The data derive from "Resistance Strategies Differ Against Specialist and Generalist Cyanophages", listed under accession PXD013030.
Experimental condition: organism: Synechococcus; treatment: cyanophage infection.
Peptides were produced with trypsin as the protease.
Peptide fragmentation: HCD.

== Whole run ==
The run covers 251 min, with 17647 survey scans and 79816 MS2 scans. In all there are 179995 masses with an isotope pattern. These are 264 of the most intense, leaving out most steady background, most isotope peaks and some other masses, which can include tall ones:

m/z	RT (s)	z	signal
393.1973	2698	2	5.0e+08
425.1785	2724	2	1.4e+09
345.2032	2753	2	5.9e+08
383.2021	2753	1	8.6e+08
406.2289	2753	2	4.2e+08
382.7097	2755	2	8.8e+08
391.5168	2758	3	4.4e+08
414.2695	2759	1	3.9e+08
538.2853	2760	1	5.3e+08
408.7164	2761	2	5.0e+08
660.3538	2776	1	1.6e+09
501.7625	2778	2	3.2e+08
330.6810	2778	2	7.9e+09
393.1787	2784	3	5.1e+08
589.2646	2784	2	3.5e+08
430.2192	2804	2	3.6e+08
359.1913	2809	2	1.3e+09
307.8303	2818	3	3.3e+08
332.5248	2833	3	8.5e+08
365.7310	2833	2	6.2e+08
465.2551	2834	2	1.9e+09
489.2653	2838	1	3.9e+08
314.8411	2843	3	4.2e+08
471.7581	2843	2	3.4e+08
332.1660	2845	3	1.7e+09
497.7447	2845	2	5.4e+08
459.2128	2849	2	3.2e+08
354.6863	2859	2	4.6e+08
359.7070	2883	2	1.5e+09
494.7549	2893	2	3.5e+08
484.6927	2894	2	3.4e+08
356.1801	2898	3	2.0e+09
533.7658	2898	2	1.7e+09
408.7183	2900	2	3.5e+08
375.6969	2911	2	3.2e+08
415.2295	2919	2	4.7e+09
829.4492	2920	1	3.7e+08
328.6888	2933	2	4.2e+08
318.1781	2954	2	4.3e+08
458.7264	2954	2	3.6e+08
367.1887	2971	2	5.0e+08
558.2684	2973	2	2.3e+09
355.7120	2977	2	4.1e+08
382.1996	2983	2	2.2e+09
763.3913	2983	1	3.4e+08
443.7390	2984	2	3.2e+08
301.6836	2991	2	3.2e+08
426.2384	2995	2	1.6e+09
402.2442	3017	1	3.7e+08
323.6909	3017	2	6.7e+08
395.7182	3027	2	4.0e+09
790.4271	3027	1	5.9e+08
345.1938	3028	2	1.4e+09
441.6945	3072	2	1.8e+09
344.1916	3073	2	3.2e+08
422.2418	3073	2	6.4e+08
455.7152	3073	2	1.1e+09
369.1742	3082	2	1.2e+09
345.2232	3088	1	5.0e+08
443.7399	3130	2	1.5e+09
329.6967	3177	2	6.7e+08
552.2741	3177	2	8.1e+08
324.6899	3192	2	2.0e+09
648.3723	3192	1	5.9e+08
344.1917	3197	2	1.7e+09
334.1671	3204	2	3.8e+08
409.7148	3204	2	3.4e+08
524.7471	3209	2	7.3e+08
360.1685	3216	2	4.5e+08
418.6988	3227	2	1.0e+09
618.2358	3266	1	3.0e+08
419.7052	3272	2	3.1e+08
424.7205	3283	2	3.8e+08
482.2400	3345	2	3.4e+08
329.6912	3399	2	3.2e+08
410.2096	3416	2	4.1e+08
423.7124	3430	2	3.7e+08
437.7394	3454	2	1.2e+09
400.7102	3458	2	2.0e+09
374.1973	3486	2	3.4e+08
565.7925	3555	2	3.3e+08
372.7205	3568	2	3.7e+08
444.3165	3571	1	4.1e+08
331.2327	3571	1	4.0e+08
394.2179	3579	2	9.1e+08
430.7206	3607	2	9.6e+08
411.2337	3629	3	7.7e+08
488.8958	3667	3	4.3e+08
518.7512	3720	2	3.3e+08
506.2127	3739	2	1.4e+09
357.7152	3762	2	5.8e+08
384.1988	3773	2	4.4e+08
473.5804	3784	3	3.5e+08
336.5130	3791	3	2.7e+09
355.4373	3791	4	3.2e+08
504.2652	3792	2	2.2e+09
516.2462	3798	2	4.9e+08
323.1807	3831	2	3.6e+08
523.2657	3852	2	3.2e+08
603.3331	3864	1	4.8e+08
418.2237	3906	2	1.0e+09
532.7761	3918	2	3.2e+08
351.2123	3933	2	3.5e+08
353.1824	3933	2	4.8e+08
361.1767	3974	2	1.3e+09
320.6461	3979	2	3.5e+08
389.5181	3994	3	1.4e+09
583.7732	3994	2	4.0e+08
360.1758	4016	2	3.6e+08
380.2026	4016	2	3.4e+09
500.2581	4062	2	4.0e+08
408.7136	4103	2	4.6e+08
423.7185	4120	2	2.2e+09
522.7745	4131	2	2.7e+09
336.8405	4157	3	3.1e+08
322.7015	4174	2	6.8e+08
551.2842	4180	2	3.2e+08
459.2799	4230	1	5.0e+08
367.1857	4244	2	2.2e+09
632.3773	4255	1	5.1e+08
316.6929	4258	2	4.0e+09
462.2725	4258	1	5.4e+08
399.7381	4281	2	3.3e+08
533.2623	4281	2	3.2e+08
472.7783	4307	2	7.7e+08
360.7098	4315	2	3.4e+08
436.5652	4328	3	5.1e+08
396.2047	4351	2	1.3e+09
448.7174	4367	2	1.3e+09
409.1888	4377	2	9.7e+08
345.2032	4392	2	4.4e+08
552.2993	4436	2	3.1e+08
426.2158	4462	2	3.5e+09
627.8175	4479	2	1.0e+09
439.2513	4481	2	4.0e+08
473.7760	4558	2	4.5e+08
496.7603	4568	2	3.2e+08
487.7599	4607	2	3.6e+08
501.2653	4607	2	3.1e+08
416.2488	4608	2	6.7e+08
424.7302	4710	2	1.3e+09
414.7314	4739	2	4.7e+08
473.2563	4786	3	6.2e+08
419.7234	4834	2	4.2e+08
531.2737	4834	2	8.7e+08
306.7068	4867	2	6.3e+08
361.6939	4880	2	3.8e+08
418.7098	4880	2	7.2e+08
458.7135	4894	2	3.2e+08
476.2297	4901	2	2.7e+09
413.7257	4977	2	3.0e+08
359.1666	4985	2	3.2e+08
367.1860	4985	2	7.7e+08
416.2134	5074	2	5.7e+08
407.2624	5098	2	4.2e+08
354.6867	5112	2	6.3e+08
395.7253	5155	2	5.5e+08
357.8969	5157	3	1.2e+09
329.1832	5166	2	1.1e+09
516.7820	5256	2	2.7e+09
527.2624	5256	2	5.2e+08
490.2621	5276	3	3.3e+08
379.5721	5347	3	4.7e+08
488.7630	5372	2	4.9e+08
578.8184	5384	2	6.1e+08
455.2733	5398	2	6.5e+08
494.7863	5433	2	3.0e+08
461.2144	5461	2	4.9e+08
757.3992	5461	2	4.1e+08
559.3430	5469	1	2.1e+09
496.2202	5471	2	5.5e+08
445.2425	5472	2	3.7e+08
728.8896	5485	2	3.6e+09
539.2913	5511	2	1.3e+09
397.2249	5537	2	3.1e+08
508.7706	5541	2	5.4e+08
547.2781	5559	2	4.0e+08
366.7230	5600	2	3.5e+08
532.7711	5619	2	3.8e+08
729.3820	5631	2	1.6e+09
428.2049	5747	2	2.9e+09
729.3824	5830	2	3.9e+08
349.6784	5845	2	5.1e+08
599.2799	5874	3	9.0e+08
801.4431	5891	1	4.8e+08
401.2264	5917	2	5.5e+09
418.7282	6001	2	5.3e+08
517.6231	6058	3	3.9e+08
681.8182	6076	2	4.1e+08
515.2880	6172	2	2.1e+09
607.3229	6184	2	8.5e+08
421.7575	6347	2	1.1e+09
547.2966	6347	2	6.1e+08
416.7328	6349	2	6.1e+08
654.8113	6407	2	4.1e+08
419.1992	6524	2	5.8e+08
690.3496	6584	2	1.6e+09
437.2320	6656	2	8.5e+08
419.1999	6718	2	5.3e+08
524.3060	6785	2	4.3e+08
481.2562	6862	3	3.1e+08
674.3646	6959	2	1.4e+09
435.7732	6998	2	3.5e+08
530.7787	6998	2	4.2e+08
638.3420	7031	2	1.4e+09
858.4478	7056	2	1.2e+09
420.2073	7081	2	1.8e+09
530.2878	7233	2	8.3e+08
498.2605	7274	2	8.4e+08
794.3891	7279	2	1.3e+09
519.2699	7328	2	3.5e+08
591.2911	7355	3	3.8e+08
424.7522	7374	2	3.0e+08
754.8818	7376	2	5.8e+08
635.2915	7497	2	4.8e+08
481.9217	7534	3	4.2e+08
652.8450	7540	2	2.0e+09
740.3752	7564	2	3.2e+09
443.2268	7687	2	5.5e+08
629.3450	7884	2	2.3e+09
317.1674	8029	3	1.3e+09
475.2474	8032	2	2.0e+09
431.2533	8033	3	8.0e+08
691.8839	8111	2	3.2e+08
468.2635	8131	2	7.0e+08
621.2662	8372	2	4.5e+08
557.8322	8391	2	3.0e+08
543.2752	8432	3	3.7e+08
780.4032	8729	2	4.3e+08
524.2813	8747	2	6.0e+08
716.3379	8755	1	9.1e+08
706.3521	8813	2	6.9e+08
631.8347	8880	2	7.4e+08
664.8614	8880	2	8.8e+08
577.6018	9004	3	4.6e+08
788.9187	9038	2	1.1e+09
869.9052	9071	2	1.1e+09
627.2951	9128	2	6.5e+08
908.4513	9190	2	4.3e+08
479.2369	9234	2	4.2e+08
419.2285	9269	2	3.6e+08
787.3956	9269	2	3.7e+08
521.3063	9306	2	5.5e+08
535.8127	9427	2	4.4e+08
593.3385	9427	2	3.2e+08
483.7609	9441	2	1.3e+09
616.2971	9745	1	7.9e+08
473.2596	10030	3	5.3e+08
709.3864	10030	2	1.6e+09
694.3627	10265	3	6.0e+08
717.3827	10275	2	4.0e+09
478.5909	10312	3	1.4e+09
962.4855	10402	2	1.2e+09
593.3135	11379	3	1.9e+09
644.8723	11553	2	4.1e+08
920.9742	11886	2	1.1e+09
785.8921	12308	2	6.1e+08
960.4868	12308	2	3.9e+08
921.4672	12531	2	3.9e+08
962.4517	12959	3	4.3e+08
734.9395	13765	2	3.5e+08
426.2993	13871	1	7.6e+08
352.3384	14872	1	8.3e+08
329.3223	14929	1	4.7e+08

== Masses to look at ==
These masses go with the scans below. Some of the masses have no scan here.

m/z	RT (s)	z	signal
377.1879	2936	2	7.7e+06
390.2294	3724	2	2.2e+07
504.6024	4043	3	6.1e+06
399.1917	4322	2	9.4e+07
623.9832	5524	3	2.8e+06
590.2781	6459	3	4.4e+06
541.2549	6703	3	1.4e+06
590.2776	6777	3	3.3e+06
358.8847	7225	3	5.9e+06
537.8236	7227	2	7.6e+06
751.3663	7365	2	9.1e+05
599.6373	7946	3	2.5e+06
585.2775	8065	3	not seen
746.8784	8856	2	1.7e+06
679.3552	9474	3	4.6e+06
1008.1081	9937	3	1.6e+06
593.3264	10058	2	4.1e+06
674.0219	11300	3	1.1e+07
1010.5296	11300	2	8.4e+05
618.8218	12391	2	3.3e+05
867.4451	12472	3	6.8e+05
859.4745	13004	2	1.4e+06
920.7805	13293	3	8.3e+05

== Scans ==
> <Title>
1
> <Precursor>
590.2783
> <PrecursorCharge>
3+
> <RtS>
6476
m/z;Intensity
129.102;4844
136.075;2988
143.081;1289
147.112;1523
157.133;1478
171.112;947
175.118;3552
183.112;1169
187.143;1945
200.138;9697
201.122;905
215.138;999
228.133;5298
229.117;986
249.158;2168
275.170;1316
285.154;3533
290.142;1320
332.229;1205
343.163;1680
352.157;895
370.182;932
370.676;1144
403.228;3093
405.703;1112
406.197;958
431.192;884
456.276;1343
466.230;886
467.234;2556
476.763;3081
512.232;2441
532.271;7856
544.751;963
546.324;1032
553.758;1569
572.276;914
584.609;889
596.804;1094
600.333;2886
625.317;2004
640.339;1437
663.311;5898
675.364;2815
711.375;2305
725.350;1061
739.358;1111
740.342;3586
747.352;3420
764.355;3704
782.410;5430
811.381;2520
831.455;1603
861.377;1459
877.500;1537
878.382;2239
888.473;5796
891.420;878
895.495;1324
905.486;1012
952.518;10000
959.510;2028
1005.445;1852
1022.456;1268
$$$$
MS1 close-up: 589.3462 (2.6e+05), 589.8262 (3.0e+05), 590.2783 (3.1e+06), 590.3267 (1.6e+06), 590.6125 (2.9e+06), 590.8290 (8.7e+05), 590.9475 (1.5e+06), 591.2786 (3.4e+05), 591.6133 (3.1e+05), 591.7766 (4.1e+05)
Sequences that fit:
  KLDVSGM[Oxidation]SGNTMEIDR: 99%
Labelled peaks: 175.118 y1+; 290.142 y2+; 403.228 y3+; 431.192 y7-NH3++; 456.276 b4+; 532.271 y4+; 544.751 b11-H2O++; 553.758 b11++; 600.333 b6+; 663.311 y5+; 740.342 b14++; 764.355 y6+; 861.377 y7-NH3+; 891.420 b9+; 1022.456 y9+

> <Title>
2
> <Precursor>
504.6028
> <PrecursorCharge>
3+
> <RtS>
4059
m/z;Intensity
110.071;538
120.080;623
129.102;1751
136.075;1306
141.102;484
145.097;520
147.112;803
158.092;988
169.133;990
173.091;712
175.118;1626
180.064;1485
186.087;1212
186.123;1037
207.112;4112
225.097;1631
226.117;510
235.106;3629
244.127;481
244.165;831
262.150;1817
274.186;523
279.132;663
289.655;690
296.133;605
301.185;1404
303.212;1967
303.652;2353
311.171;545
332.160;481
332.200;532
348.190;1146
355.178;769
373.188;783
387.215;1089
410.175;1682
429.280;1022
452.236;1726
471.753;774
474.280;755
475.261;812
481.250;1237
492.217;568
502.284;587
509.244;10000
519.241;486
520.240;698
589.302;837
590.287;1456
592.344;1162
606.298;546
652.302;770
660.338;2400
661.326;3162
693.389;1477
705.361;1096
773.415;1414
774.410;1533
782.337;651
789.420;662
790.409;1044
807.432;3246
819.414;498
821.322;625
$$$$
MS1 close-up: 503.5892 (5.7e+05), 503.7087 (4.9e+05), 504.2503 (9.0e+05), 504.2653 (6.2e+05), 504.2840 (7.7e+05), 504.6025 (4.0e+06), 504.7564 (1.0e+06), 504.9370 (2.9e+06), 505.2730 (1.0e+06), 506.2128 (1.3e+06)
Sequences that fit:
  SHANVPVNTYK[Carbamidomethyl]PK: 70%
Labelled peaks: 110.071 imm H; 129.102 y1-H2O+; 136.075 imm Y; 147.112 y1+; 225.097 b2+; 244.165 y2+; 296.133 b3+; 303.652 b6++; 311.171 int(NVP); 410.175 b4+; 429.280 y3+; 481.250 a5+; 492.217 b5-NH3+; 502.284 y8++; 509.244 b5+; 592.344 y4+; 606.298 b6+; 693.389 y5+; 705.361 b7+; 789.420 y6-H2O+; 790.409 y6-NH3+; 807.432 y6+; 819.414 b8+

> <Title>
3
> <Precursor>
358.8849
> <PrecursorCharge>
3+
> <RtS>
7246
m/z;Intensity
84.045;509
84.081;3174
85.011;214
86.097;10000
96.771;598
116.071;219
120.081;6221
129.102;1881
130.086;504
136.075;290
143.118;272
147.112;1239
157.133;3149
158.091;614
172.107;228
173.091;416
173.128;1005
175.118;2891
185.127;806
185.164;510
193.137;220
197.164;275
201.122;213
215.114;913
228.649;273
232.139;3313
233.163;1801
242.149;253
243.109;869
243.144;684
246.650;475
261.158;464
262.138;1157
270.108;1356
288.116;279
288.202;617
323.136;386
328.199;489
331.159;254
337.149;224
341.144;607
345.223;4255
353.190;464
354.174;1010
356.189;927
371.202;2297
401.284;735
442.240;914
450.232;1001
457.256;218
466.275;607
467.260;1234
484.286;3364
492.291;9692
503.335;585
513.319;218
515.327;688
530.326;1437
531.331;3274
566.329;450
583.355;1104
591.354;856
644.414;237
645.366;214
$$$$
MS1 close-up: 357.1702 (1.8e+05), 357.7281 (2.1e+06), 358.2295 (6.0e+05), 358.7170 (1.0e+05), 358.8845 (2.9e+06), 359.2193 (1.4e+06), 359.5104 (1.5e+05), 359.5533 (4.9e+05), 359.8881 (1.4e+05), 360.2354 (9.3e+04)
Sequences that fit:
  KNQLVFIGR: 99%
Labelled peaks: 84.045 imm Q-NH3; 84.081 imm K-NH3; 86.097 imm L/I; 120.081 imm F; 158.091 y1-NH3+; 175.118 y1+; 215.114 y2-NH3+; 232.139 y2+; 233.163 int(FI-CO); 242.149 int(QL); 243.109 int(NQ); 243.144 b2+; 246.650 y4++; 261.158 int(FI); 328.199 y3-NH3+; 345.223 y3+; 353.190 b3-H2O+; 354.174 b3-NH3+; 356.189 int(NQL); 371.202 b3+; 466.275 b4-H2O+; 467.260 b4-NH3+; 484.286 b4+; 492.291 y4+; 566.329 b5-NH3+; 583.355 b5+; 591.354 y5+

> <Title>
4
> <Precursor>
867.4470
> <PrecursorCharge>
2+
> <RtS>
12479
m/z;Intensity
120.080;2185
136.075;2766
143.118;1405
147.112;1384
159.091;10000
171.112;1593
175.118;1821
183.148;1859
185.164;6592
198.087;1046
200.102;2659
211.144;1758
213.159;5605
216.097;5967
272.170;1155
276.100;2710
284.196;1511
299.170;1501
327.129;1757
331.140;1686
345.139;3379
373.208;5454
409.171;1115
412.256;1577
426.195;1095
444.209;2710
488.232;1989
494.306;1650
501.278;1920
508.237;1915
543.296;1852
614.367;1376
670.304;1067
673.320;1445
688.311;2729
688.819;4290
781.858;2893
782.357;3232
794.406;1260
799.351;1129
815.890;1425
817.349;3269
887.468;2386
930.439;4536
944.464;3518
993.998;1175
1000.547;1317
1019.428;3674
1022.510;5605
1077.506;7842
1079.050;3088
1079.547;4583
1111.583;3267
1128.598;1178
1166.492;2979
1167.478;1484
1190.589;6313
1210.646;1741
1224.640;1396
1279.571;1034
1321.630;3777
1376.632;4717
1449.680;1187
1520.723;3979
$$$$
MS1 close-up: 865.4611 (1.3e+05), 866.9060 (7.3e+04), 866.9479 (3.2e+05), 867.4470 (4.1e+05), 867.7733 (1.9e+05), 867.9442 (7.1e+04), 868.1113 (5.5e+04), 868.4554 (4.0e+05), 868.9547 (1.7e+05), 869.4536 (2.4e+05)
Sequences that fit:
  LVAQMLFLEAEDPEK isolated at M+1: 65%
  IVAQMLFLEAEDPEK isolated at M+1: 35%
Leucine and isoleucine cannot be told apart here.
Labelled peaks, taking the likeliest candidate: 120.080 imm F; 147.112 y1+; 185.164 a2+; 213.159 b2+; 284.196 b3+; 299.170 int(VAQ); 331.140 int(AQM); 373.208 y3+; 412.256 b4+; 488.232 y4+; 543.296 b5+; 670.304 y6-H2O+; 688.311 y6+; 799.351 y7-H2O+; 817.349 y7+; 930.439 y8+; 1077.506 y9+; 1190.589 y10+; 1321.630 y11+; 1449.680 y12+; 1520.723 y13+

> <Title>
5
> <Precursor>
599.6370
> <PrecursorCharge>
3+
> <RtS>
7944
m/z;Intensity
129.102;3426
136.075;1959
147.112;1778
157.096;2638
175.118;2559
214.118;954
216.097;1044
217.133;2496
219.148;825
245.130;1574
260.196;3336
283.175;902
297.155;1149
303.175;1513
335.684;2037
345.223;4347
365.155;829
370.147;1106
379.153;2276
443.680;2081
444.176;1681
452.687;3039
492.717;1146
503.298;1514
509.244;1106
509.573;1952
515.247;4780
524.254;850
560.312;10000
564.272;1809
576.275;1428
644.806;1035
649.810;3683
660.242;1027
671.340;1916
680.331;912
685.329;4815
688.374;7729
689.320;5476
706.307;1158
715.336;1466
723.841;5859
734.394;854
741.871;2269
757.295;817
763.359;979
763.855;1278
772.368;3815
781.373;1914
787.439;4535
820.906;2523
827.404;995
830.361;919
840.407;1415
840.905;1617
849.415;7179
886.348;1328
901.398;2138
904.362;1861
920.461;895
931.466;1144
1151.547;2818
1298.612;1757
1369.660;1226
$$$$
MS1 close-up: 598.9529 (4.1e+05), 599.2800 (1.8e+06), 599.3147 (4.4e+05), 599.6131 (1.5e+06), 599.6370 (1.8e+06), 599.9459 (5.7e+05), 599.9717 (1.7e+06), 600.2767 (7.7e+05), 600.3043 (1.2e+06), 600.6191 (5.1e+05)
Sequences that fit:
  VGGTIAFGYNKPGC[Carbamidomethyl]DLK: 99%
Labelled peaks: 129.102 a2+; 136.075 imm Y; 147.112 y1+; 157.096 b2+; 214.118 b3+; 216.097 int(GGT); 260.196 y2+; 283.175 int(KPG); 297.155 b4-H2O+; 576.275 y10++; 649.810 y11++; 685.329 y12++; 689.320 y6+; 741.871 y13++; 820.906 y15++; 840.407 y16-H2O++; 840.905 y16-NH3++; 849.415 y16++; 931.466 y8+; 1151.547 y10+; 1298.612 y11+; 1369.660 y12+

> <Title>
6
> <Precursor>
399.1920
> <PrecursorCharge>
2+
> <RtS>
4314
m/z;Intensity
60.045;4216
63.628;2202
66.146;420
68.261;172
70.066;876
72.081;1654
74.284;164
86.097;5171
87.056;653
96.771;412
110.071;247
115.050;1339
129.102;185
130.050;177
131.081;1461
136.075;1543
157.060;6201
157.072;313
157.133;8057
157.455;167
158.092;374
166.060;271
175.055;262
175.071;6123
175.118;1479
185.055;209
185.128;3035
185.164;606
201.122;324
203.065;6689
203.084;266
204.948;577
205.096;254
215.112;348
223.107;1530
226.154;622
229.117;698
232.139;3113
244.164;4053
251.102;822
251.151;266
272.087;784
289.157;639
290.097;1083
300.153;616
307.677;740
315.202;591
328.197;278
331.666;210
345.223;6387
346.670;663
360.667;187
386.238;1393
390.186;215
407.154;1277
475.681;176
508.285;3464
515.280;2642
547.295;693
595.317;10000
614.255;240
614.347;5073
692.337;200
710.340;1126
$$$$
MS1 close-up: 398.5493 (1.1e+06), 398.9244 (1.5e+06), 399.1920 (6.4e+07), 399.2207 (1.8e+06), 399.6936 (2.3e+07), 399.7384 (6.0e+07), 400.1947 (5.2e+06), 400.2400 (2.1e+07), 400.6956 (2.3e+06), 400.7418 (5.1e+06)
Sequences that fit:
  SDSYLGR: 99%
Labelled peaks: 60.045 a1+; 86.097 imm L/I; 136.075 imm Y; 158.092 y1-NH3+; 175.071 a2+; 175.118 y1+; 185.055 b2-H2O+; 203.065 b2+; 215.112 y2-NH3+; 223.107 int(SY-CO); 232.139 y2+; 251.102 int(SY); 272.087 b3-H2O+; 289.157 y5-H2O++; 290.097 b3+; 328.197 y3-NH3+; 345.223 y3+; 346.670 y6-H2O++; 390.186 p-H2O++; 508.285 y4+; 595.317 y5+; 692.337 y6-H2O+; 710.340 y6+

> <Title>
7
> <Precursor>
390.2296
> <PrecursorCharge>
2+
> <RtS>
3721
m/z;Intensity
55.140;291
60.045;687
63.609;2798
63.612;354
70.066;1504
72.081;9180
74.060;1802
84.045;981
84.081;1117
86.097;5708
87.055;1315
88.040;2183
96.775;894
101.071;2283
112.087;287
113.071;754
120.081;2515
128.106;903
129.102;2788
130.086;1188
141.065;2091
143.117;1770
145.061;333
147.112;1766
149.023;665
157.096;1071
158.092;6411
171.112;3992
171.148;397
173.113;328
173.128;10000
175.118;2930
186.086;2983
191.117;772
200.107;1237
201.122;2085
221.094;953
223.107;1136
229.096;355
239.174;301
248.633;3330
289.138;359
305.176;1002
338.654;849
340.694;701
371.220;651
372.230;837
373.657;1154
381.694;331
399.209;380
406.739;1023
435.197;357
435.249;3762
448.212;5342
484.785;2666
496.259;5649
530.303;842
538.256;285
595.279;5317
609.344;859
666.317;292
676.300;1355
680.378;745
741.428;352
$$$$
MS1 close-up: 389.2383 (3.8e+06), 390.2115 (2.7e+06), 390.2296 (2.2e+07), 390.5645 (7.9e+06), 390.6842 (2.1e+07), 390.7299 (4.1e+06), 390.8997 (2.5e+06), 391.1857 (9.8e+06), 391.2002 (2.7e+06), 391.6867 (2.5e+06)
Sequences that fit:
  VALPHSR: 95%
Labelled peaks: 60.045 imm S; 70.066 imm P; 72.081 imm V; 86.097 imm L/I; 112.087 imm R-NH3; 143.117 a2+; 158.092 y1-NH3+; 171.112 b2+; 175.118 y1+; 248.633 y4++; 305.176 y5++; 340.694 y6++; 399.209 y3+; 496.259 y4+; 609.344 y5+; 680.378 y6+

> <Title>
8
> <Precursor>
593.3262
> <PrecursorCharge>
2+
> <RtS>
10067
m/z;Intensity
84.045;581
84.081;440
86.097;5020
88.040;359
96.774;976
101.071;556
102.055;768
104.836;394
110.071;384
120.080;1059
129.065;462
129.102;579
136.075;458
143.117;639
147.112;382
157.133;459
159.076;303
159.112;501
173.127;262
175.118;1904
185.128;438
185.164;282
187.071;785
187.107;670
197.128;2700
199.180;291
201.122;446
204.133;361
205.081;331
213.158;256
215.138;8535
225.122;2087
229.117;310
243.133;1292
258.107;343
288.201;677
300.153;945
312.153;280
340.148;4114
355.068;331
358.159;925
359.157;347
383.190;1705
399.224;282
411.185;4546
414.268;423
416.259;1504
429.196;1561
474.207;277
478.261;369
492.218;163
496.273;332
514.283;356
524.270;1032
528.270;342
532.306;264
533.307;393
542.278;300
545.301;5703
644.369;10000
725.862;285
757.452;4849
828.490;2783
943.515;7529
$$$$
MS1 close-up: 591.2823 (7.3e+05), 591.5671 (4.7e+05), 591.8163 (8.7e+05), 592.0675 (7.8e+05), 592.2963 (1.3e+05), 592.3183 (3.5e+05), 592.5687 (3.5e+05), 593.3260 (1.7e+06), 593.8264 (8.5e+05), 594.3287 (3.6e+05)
Sequences that fit:
  EIDALVEQLR: 99%
Labelled peaks: 84.045 imm E-H2O; 86.097 imm L/I; 88.040 imm D; 101.071 imm Q; 102.055 a1+; 157.133 int(AL-CO); 159.076 int(DA-CO); 175.118 y1+; 185.128 int(AL); 185.164 int(LV-CO); 187.071 int(DA); 201.122 int(ID-CO); 213.158 int(LV); 215.138 a2+; 225.122 b2-H2O+; 229.117 int(ID); 243.133 b2+; 258.107 int(EQ); 288.201 y2+; 300.153 int(IDA); 340.148 b3-H2O+; 358.159 b3+; 399.224 int(DALV); 411.185 b4-H2O+; 416.259 y3+; 429.196 b4+; 514.283 a5+; 524.270 b5-H2O+; 528.270 y4-NH3+; 542.278 b5+; 545.301 y4+; 644.369 y5+; 757.452 y6+; 828.490 y7+; 943.515 y8+

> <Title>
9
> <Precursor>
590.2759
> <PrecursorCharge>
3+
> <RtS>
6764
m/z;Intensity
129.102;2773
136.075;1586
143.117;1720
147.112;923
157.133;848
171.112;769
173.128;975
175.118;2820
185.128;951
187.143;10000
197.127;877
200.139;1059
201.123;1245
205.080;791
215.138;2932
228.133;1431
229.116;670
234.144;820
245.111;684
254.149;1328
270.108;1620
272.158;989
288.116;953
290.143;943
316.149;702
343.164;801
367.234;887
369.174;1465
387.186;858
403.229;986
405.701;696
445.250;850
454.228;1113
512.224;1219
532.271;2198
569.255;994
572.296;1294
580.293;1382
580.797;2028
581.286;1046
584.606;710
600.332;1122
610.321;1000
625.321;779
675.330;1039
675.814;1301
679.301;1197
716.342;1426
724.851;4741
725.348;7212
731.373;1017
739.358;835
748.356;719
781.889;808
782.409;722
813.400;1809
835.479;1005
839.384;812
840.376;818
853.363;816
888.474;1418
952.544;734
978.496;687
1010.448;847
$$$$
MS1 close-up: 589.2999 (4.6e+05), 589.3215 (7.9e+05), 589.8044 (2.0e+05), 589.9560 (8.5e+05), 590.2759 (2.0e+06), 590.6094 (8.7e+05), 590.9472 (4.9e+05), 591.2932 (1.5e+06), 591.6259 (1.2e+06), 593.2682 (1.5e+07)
Same precursor as scan 1, but 5 min later. A modification may sit on another residue here, which would move the fragments between the two sites. The peaks in common include scan 1's b6+, y1+, y2+, y3+ and y4+.
Sequences that fit:
  KLDVSGMSGNTM[Oxidation]EIDR: 90%
Labelled peaks: 175.118 y1+; 272.158 b5++; 290.143 y2+; 403.229 y3+; 532.271 y4+; 584.606 p-NH3+++; 600.332 b6+; 679.301 y5+; 731.373 b7+

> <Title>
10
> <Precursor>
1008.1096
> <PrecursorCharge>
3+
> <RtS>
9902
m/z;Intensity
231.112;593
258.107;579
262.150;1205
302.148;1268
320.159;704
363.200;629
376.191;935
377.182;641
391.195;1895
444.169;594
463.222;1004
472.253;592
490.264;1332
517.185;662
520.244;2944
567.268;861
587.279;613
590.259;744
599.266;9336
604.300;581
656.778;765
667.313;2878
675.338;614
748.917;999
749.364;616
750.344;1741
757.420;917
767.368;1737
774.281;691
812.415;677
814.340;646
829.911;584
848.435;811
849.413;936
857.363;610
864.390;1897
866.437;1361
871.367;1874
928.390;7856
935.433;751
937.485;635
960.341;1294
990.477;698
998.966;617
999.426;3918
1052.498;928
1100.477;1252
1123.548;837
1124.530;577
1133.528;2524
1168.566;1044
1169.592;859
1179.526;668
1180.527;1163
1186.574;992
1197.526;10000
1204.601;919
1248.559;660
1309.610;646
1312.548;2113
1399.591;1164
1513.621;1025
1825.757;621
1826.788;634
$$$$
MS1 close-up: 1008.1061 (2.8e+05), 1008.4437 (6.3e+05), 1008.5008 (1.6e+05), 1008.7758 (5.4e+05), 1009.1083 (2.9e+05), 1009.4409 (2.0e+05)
Sequences that fit:
  FTAAVNYVADAGEAENSDPTAGGM[Oxidation]FGSNSR: 99%
Labelled peaks: 231.112 b2-H2O+; 258.107 int(ADA); 262.150 y2+; 302.148 b3-H2O+; 320.159 b3+; 363.200 a4+; 376.191 y3+; 377.182 int(VNY); 391.195 b4+; 444.169 int(EAEN); 463.222 y4+; 472.253 b5-H2O+; 490.264 b5+; 520.244 y5+; 567.268 y12-CH4SO++; 587.279 b6-NH3+; 590.259 y12-H2O++; 599.266 y12++; 604.300 b6+; 656.778 y13++; 667.313 y6+; 749.364 b7-H2O+; 750.344 b7-NH3+; 767.368 b7+; 814.340 y7+; 848.435 b8-H2O+; 849.413 b8-NH3+; 857.363 y17++; 864.390 y9-CH4SO+; 866.437 b8+; 871.367 y8+; 928.390 y9+; 935.433 y10-CH4SO+; 999.426 y10+; 1052.498 b10+; 1100.477 y11+; 1123.548 b11+; 1133.528 y12-CH4SO+; 1179.526 y12-H2O+; 1197.526 y12+; 1248.559 y13-CH4SO+; 1309.610 b13+; 1312.548 y13+; 1399.591 y14+; 1513.621 y15+

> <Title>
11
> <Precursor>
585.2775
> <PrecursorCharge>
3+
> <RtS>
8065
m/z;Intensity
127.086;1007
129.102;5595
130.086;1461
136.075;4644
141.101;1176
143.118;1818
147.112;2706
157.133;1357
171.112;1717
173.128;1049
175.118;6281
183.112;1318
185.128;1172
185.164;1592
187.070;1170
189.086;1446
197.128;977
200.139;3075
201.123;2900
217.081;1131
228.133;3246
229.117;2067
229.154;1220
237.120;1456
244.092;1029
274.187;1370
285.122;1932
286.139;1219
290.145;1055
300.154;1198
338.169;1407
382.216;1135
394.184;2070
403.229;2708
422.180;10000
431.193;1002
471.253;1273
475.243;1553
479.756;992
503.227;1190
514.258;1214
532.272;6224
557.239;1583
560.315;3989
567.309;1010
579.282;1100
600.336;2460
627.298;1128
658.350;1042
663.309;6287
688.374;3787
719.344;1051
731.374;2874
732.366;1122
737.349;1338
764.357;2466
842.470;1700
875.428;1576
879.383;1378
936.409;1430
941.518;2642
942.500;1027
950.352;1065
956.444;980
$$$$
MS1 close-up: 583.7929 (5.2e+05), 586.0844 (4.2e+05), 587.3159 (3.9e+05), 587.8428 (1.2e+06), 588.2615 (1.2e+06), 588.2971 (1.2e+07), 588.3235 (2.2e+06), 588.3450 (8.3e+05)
Compared with scan 9, this peptide measures about 15.00 Da lighter. The peaks in common include scan 9's b6+, b7+, y1+, y2+, y3+ and y4+.
Sequences that fit:
  KLDVSGMSGN[Deamidated]TMEIDR: 95%
Labelled peaks: 175.118 y1+; 290.145 y2+; 403.229 y3+; 431.193 y7-H2O++; 514.258 y4-H2O+; 532.272 y4+; 600.336 b6+; 663.309 y5+; 731.374 b7+; 764.357 y6+; 875.428 b9+; 879.383 y7+; 936.409 y8+

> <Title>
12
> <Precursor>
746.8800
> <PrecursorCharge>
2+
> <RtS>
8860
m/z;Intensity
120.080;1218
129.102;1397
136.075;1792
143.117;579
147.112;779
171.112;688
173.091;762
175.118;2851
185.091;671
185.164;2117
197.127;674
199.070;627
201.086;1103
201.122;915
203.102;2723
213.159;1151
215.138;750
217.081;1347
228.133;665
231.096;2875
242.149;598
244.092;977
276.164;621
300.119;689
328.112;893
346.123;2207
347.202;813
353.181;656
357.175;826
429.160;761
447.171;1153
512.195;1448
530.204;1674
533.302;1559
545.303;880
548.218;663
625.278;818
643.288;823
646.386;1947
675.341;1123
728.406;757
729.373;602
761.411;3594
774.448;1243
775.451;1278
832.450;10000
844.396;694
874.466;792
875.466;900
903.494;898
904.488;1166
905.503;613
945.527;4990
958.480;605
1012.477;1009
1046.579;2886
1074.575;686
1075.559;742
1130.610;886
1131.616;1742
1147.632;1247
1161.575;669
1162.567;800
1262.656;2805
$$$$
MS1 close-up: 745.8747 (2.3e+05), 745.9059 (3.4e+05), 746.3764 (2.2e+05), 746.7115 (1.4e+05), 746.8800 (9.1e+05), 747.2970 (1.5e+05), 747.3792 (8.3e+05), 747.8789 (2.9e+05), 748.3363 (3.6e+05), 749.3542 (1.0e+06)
Sequences that fit:
  TEDTTIADLSVATR: 99%
Labelled peaks: 143.117 int(VA-CO); 171.112 int(VA); 173.091 int(AT); 175.118 y1+; 197.127 int(TI-H2O); 199.070 int(DT-H2O); 201.122 int(LS); 203.102 a2+; 215.138 int(TI); 217.081 int(DT); 231.096 b2+; 276.164 y2+; 328.112 b3-H2O+; 346.123 b3+; 347.202 y3+; 429.160 b4-H2O+; 447.171 b4+; 530.204 b5-H2O+; 533.302 y5+; 548.218 b5+; 643.288 b6-H2O+; 646.386 y6+; 761.411 y7+; 832.450 y8+; 945.527 y9+; 1046.579 y10+; 1130.610 y11-NH3+; 1147.632 y11+; 1262.656 y12+

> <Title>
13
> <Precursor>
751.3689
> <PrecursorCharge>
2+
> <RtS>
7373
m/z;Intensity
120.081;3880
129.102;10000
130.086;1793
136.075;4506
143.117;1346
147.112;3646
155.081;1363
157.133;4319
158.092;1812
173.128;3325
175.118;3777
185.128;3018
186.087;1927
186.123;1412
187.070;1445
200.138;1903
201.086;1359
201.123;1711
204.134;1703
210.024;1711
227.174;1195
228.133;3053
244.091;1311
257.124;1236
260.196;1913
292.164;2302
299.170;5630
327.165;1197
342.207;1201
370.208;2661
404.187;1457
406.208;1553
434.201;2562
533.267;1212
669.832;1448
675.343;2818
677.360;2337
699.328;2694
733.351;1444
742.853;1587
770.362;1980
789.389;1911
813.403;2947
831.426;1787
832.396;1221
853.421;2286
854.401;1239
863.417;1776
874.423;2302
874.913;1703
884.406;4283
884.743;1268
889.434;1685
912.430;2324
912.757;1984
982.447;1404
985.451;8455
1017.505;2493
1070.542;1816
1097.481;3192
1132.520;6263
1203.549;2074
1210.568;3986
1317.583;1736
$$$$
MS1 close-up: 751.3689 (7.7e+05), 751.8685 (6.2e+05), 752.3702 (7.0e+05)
Sequences that fit:
  YKIDEGGGAFYGPK: 90%
Labelled peaks: 120.081 imm F; 129.102 y1-H2O+; 130.086 y1-NH3+; 136.075 imm Y; 147.112 y1+; 292.164 b2+; 669.832 y13++; 742.853 p-NH3++; 853.421 y9+; 982.447 y10+; 1097.481 y11+; 1210.568 y12+

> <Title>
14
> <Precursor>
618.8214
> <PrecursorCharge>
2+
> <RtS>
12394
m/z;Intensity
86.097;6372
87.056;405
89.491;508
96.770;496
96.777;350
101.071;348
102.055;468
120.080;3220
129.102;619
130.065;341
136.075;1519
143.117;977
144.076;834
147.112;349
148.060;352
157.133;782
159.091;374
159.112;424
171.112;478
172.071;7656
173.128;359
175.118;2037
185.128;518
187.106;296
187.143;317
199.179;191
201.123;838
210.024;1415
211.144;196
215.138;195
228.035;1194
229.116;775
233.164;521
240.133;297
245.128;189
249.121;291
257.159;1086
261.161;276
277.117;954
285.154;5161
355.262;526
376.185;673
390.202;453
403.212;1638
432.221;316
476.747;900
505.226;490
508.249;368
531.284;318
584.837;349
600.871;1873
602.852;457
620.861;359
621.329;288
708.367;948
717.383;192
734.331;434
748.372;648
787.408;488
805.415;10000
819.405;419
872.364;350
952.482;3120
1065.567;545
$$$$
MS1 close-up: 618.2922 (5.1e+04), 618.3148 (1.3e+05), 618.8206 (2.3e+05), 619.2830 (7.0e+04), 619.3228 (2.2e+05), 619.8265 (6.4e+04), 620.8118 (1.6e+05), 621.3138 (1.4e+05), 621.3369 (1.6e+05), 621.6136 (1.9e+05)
Sequences that fit:
  [Carbamidomethyl]-GGLFPSLFADR: 70%
Labelled peaks: 86.097 imm L/I; 87.056 a1+; 120.080 imm F; 143.117 int(GL-CO); 144.076 a2+; 171.112 int(GL); 172.071 b2+; 173.128 int(SL-CO); 175.118 y1+; 201.123 int(SL); 233.164 int(LF-CO); 245.128 int(FP); 257.159 a3+; 261.161 int(LF); 285.154 b3+; 403.212 y7++; 432.221 b4+; 476.747 y8++; 508.249 y4+; 621.329 y5+; 708.367 y6+; 787.408 y7-H2O+; 805.415 y7+; 952.482 y8+; 1065.567 y9+

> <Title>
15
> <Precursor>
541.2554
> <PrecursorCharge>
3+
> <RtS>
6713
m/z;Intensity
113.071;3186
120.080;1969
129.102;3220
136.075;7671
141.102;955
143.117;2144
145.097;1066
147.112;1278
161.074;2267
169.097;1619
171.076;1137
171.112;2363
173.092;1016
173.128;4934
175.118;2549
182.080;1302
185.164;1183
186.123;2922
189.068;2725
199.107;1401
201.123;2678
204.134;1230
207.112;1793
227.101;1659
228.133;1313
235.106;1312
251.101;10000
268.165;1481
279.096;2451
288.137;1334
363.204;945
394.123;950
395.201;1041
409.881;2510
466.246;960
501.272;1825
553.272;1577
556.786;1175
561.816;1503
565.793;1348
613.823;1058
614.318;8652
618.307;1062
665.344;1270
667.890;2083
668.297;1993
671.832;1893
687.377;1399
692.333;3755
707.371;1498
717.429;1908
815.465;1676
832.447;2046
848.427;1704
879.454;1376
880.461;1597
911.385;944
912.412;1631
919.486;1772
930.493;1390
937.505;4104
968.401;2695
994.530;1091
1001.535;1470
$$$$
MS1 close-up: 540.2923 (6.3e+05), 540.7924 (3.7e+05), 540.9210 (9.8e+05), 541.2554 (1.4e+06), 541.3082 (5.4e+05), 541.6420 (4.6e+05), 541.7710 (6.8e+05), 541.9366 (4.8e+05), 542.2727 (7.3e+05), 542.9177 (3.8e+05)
Sequences that fit: unassigned

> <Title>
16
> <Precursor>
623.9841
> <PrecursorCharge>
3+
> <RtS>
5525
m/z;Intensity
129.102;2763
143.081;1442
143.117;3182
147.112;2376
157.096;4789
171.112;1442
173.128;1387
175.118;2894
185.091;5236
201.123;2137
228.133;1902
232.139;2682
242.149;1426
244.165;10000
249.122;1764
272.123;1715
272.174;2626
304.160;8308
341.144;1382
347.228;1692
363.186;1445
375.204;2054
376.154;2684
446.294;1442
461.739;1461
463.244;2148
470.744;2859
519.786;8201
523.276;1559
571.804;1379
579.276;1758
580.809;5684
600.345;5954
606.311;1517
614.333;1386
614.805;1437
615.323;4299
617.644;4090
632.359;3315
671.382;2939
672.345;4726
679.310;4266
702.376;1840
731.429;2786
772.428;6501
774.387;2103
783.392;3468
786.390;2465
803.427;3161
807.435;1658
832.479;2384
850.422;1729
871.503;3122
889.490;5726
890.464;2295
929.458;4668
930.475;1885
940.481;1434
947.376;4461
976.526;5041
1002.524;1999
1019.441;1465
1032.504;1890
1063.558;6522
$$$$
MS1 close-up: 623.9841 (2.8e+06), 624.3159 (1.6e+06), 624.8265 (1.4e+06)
Sequences that fit:
  GLGAGGNPTIGQK[Carbamidomethyl]AAEESR: 25%
  GLGAGGNPTIGQKAAE[Carbamidomethyl]ESR: 5%
  GLGAGGNPTIGQKAAEE[Carbamidomethyl]SR: 5%
Too few site-determining ions to place the modification firmly.
Labelled peaks, taking the likeliest candidate: 143.117 a2+; 171.112 b2+; 175.118 y1+; 228.133 b3+; 672.345 y12++; 786.390 y15++; 850.422 y17++; 1032.504 y9+

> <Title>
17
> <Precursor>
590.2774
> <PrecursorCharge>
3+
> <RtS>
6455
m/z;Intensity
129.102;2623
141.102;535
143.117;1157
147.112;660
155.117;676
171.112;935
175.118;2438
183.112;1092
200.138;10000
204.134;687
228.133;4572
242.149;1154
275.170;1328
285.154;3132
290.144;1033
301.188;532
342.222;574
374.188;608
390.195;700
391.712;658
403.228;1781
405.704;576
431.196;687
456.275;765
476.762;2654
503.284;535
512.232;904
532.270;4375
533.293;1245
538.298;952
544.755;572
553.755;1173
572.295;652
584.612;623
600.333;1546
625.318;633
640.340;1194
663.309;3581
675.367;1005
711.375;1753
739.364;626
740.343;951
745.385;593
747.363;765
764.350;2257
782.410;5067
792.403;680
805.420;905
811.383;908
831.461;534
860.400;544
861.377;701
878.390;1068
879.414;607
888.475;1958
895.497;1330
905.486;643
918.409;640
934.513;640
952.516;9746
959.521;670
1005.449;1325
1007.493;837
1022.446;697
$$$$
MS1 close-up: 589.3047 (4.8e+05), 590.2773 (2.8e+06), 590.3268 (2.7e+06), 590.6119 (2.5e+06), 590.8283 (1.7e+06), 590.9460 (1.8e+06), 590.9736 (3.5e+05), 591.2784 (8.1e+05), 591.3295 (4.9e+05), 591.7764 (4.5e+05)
Same precursor as scan 1 and at about the same time. Shared peaks include that scan's b14++, y1+, y2+, y3+, y4+, y5+, y6+ and y9+.
Sequences that fit:
  KLDVSGM[Oxidation]SGNTMEIDR: 99%
Labelled peaks: 175.118 y1+; 290.144 y2+; 374.188 b7++; 403.228 y3+; 431.196 y7-NH3++; 456.275 b4+; 532.270 y4+; 544.755 b11-H2O++; 553.755 b11++; 584.612 p-NH3+++; 600.333 b6+; 663.309 y5+; 740.343 b14++; 747.363 b7+; 764.350 y6+; 860.400 y7-H2O+; 861.377 y7-NH3+; 878.390 y7+; 918.409 y8-NH3+; 1005.449 b10+; 1022.446 y9+
Apparently also in the isolation window: NIGIAAHIDAGK (2+), giving 147.112 y1+; 204.134 y2+; 228.133 b2+; 275.170 y3+; 285.154 b3+; 390.195 y4+; 640.340 y6+; 711.375 y7+; 782.410 y8+; 895.497 y9+; 952.516 y10+

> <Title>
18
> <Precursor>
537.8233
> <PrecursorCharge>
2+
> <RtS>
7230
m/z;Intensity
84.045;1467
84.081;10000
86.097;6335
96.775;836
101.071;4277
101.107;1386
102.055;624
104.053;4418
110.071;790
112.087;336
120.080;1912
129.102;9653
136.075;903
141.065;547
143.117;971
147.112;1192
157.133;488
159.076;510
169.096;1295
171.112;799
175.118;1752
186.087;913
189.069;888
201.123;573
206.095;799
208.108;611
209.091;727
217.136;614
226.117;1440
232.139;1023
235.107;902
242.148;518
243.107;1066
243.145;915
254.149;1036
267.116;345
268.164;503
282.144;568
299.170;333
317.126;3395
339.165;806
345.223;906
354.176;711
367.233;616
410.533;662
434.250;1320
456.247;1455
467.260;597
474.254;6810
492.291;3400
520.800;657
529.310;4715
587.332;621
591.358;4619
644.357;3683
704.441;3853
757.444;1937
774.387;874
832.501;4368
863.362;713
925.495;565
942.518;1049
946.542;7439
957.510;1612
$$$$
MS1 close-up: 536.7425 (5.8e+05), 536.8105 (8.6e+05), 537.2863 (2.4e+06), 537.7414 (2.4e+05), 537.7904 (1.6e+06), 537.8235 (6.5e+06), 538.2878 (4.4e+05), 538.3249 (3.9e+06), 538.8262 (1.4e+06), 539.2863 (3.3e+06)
The same neutral mass as scan 3, at another charge and at about the same time. Recurring here: that scan's b2+, y1+, y2+, y3+, y4+ and y5+.
Sequences that fit:
  KNQLVFIGR: 99%
Labelled peaks: 84.045 imm Q-NH3; 84.081 imm K-NH3; 86.097 imm L/I; 101.071 imm Q; 101.107 a1+; 112.087 imm R-NH3; 120.080 imm F; 175.118 y1+; 226.117 b2-NH3+; 232.139 y2+; 243.145 b2+; 345.223 y3+; 354.176 b3-NH3+; 467.260 b4-NH3+; 492.291 y4+; 529.310 p-NH3++; 591.358 y5+; 704.441 y6+; 832.501 y7+; 946.542 y8+

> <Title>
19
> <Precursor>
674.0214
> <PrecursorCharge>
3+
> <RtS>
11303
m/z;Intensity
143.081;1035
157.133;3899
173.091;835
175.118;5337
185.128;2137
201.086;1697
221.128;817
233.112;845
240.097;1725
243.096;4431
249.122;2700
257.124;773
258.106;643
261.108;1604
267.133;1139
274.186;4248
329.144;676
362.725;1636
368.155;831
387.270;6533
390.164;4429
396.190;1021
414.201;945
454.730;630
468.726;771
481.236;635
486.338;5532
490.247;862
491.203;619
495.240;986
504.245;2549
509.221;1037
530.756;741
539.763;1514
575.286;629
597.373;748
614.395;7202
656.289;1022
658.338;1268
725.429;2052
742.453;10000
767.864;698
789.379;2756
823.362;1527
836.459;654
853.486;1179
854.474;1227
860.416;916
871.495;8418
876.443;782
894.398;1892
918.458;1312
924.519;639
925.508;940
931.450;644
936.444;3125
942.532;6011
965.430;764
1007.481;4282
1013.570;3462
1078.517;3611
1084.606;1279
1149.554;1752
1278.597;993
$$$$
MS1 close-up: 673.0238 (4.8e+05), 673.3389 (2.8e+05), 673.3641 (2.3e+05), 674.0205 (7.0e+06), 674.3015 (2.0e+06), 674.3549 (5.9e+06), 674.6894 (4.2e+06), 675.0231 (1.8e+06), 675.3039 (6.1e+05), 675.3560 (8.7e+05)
Sequences that fit:
  ALTDKEMFAAAEQQVLVR: 99%
Labelled peaks: 143.081 int(AA); 157.133 a2+; 173.091 int(AE-CO); 175.118 y1+; 185.128 b2+; 201.086 int(AE); 240.097 int(EQ-H2O); 257.124 int(QQ); 258.106 int(EQ); 274.186 y2+; 329.144 int(AEQ); 387.270 y3+; 468.726 b8++; 486.338 y4+; 495.240 b9-H2O++; 504.245 b9++; 530.756 b10-H2O++; 539.763 b10++; 575.286 b11++; 597.373 y5-NH3+; 614.395 y5+; 658.338 b6+; 725.429 y6-NH3+; 742.453 y6+; 767.864 b14++; 789.379 b7+; 853.486 y7-H2O+; 854.474 y7-NH3+; 871.495 y7+; 918.458 y16++; 924.519 y8-H2O+; 925.508 y8-NH3+; 936.444 b8+; 942.532 y8+; 1007.481 b9+; 1013.570 y9+; 1078.517 b10+; 1084.606 y10+; 1149.554 b11+; 1278.597 b12+

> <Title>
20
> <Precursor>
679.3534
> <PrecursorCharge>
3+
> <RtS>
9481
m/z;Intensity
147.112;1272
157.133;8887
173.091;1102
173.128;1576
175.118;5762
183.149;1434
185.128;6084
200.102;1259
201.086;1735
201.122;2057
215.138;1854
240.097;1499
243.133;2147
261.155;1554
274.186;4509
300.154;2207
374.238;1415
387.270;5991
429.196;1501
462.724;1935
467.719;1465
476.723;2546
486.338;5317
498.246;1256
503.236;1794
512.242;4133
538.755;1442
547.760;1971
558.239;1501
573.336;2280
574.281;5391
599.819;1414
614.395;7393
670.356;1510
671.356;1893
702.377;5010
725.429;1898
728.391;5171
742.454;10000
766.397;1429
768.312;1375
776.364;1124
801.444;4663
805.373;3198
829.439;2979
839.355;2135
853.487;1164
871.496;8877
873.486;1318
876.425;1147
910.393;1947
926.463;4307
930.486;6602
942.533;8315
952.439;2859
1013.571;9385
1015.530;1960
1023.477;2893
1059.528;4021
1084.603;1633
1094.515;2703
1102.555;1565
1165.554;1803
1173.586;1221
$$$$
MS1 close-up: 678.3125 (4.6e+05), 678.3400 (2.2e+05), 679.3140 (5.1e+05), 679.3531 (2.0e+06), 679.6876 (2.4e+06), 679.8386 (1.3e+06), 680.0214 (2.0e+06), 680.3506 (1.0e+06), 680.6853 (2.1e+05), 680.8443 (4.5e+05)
Against scan 19, this peptide measures about 16.00 Da heavier. Recurring here: scan 19's y3+, y4+, y5+, y6+, y7+, y8+, y9+ and y10+. Shifted by that mass, divided by the ion's charge: that scan's b7+ to 805.373, b8+ to 952.439, b8++ to 476.723, b9+ to 1023.477, b9++ to 512.242.
Sequences that fit:
  ALTDKEM[Oxidation]FAAAEQQVLVR: 99%
Labelled peaks: 157.133 a2+; 173.091 int(AE-CO); 175.118 y1+; 185.128 b2+; 201.086 int(AE); 215.138 int(LT); 274.186 y2+; 387.270 y3+; 467.719 b8-H2O++; 476.723 b8++; 486.338 y4+; 503.236 b9-H2O++; 512.242 b9++; 538.755 b10-H2O++; 547.760 b10++; 614.395 y5+; 725.429 y6-NH3+; 742.454 y6+; 805.373 b7+; 853.487 y7-H2O+; 871.496 y7+; 926.463 y16++; 942.533 y8+; 952.439 b8+; 1013.571 y9+; 1023.477 b9+; 1084.603 y10+; 1094.515 b10+; 1165.554 b11+

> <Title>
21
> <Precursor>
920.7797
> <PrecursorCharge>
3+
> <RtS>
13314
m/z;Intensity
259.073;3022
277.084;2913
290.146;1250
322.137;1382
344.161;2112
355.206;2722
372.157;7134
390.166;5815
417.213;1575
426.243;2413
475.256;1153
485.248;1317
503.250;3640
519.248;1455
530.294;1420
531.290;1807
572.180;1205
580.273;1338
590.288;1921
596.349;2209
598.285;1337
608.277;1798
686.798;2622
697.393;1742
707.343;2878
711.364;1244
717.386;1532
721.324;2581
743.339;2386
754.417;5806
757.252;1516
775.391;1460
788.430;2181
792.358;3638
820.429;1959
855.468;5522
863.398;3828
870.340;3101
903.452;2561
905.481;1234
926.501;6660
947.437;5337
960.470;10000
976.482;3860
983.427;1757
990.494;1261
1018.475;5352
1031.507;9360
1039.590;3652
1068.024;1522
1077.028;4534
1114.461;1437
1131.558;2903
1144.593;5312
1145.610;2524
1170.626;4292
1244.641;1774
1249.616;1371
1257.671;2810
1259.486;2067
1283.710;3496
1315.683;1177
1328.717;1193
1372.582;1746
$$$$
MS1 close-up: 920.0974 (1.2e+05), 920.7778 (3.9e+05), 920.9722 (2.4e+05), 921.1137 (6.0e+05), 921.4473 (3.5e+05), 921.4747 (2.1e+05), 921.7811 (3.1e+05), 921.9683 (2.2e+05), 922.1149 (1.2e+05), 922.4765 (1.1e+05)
Sequences that fit:
  NHADVAVLTSPDQYSSVLAAMAESAGR: 90%
Labelled peaks: 519.248 y5+; 590.288 y6+; 608.277 b6+; 707.343 b7+; 721.324 y7+; 792.358 y8+; 820.429 b8+; 863.398 y9+; 903.452 b9-H2O+; 976.482 y10+; 990.494 b10-H2O+; 1018.475 y20-H2O++; 1068.024 y21-H2O++; 1077.028 y21++; 1249.616 y13+
Apparently also in the isolation window: YISYALLAGDASVLDDR (2+), giving 290.146 y2+; 598.285 b5+; 711.364 b6+; 775.391 y7+; 947.437 y9+; 1131.558 y11+; 1244.641 y12+; 1315.683 y13+

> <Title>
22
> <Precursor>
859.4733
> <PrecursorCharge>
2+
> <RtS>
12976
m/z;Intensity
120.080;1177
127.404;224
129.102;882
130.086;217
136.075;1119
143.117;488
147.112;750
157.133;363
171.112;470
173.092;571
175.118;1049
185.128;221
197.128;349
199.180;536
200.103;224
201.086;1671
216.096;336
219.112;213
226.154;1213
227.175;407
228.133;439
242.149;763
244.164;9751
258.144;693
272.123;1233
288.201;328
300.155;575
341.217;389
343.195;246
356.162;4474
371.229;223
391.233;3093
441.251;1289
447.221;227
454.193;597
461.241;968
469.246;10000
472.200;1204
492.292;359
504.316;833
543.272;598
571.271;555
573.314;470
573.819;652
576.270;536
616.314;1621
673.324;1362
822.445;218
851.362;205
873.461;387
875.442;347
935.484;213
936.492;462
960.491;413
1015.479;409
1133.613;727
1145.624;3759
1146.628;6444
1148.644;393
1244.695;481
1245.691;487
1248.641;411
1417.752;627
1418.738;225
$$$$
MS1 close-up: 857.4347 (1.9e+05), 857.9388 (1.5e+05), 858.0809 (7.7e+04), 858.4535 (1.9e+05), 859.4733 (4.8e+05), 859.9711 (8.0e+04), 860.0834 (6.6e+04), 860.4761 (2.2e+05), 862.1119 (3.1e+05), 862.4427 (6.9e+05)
Sequences that fit: none found

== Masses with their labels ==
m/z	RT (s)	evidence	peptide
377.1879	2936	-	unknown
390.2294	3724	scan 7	VALPHSR
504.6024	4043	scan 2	SHANVPVNTYK[Carbamidomethyl]PK (uncertain)
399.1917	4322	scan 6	SDSYLGR
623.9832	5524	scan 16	GLGAGGNPTIGQK[Carbamidomethyl]AAEESR (only a guess)
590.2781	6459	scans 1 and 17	KLDVSGM[Oxidation]SGNTMEIDR
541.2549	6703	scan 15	unknown
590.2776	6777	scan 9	KLDVSGMSGNTM[Oxidation]EIDR
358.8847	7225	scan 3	KNQLVFIGR
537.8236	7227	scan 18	KNQLVFIGR
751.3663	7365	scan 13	YKIDEGGGAFYGPK
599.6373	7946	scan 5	VGGTIAFGYNKPGC[Carbamidomethyl]DLK
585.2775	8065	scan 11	KLDVSGMSGN[Deamidated]TMEIDR
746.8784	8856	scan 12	TEDTTIADLSVATR
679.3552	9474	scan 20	ALTDKEM[Oxidation]FAAAEQQVLVR
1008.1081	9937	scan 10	FTAAVNYVADAGEAENSDPTAGGM[Oxidation]FGSNSR
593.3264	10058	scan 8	EIDALVEQLR
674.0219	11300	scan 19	ALTDKEMFAAAEQQVLVR
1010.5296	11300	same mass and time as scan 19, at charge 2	ALTDKEMFAAAEQQVLVR
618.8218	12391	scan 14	[Carbamidomethyl]-GGLFPSLFADR (uncertain)
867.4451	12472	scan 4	LVAQMLFLEAEDPEK isolated at M+1 (I or L uncertain)
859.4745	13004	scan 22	unknown
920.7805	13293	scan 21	NHADVAVLTSPDQYSSVLAAMAESAGR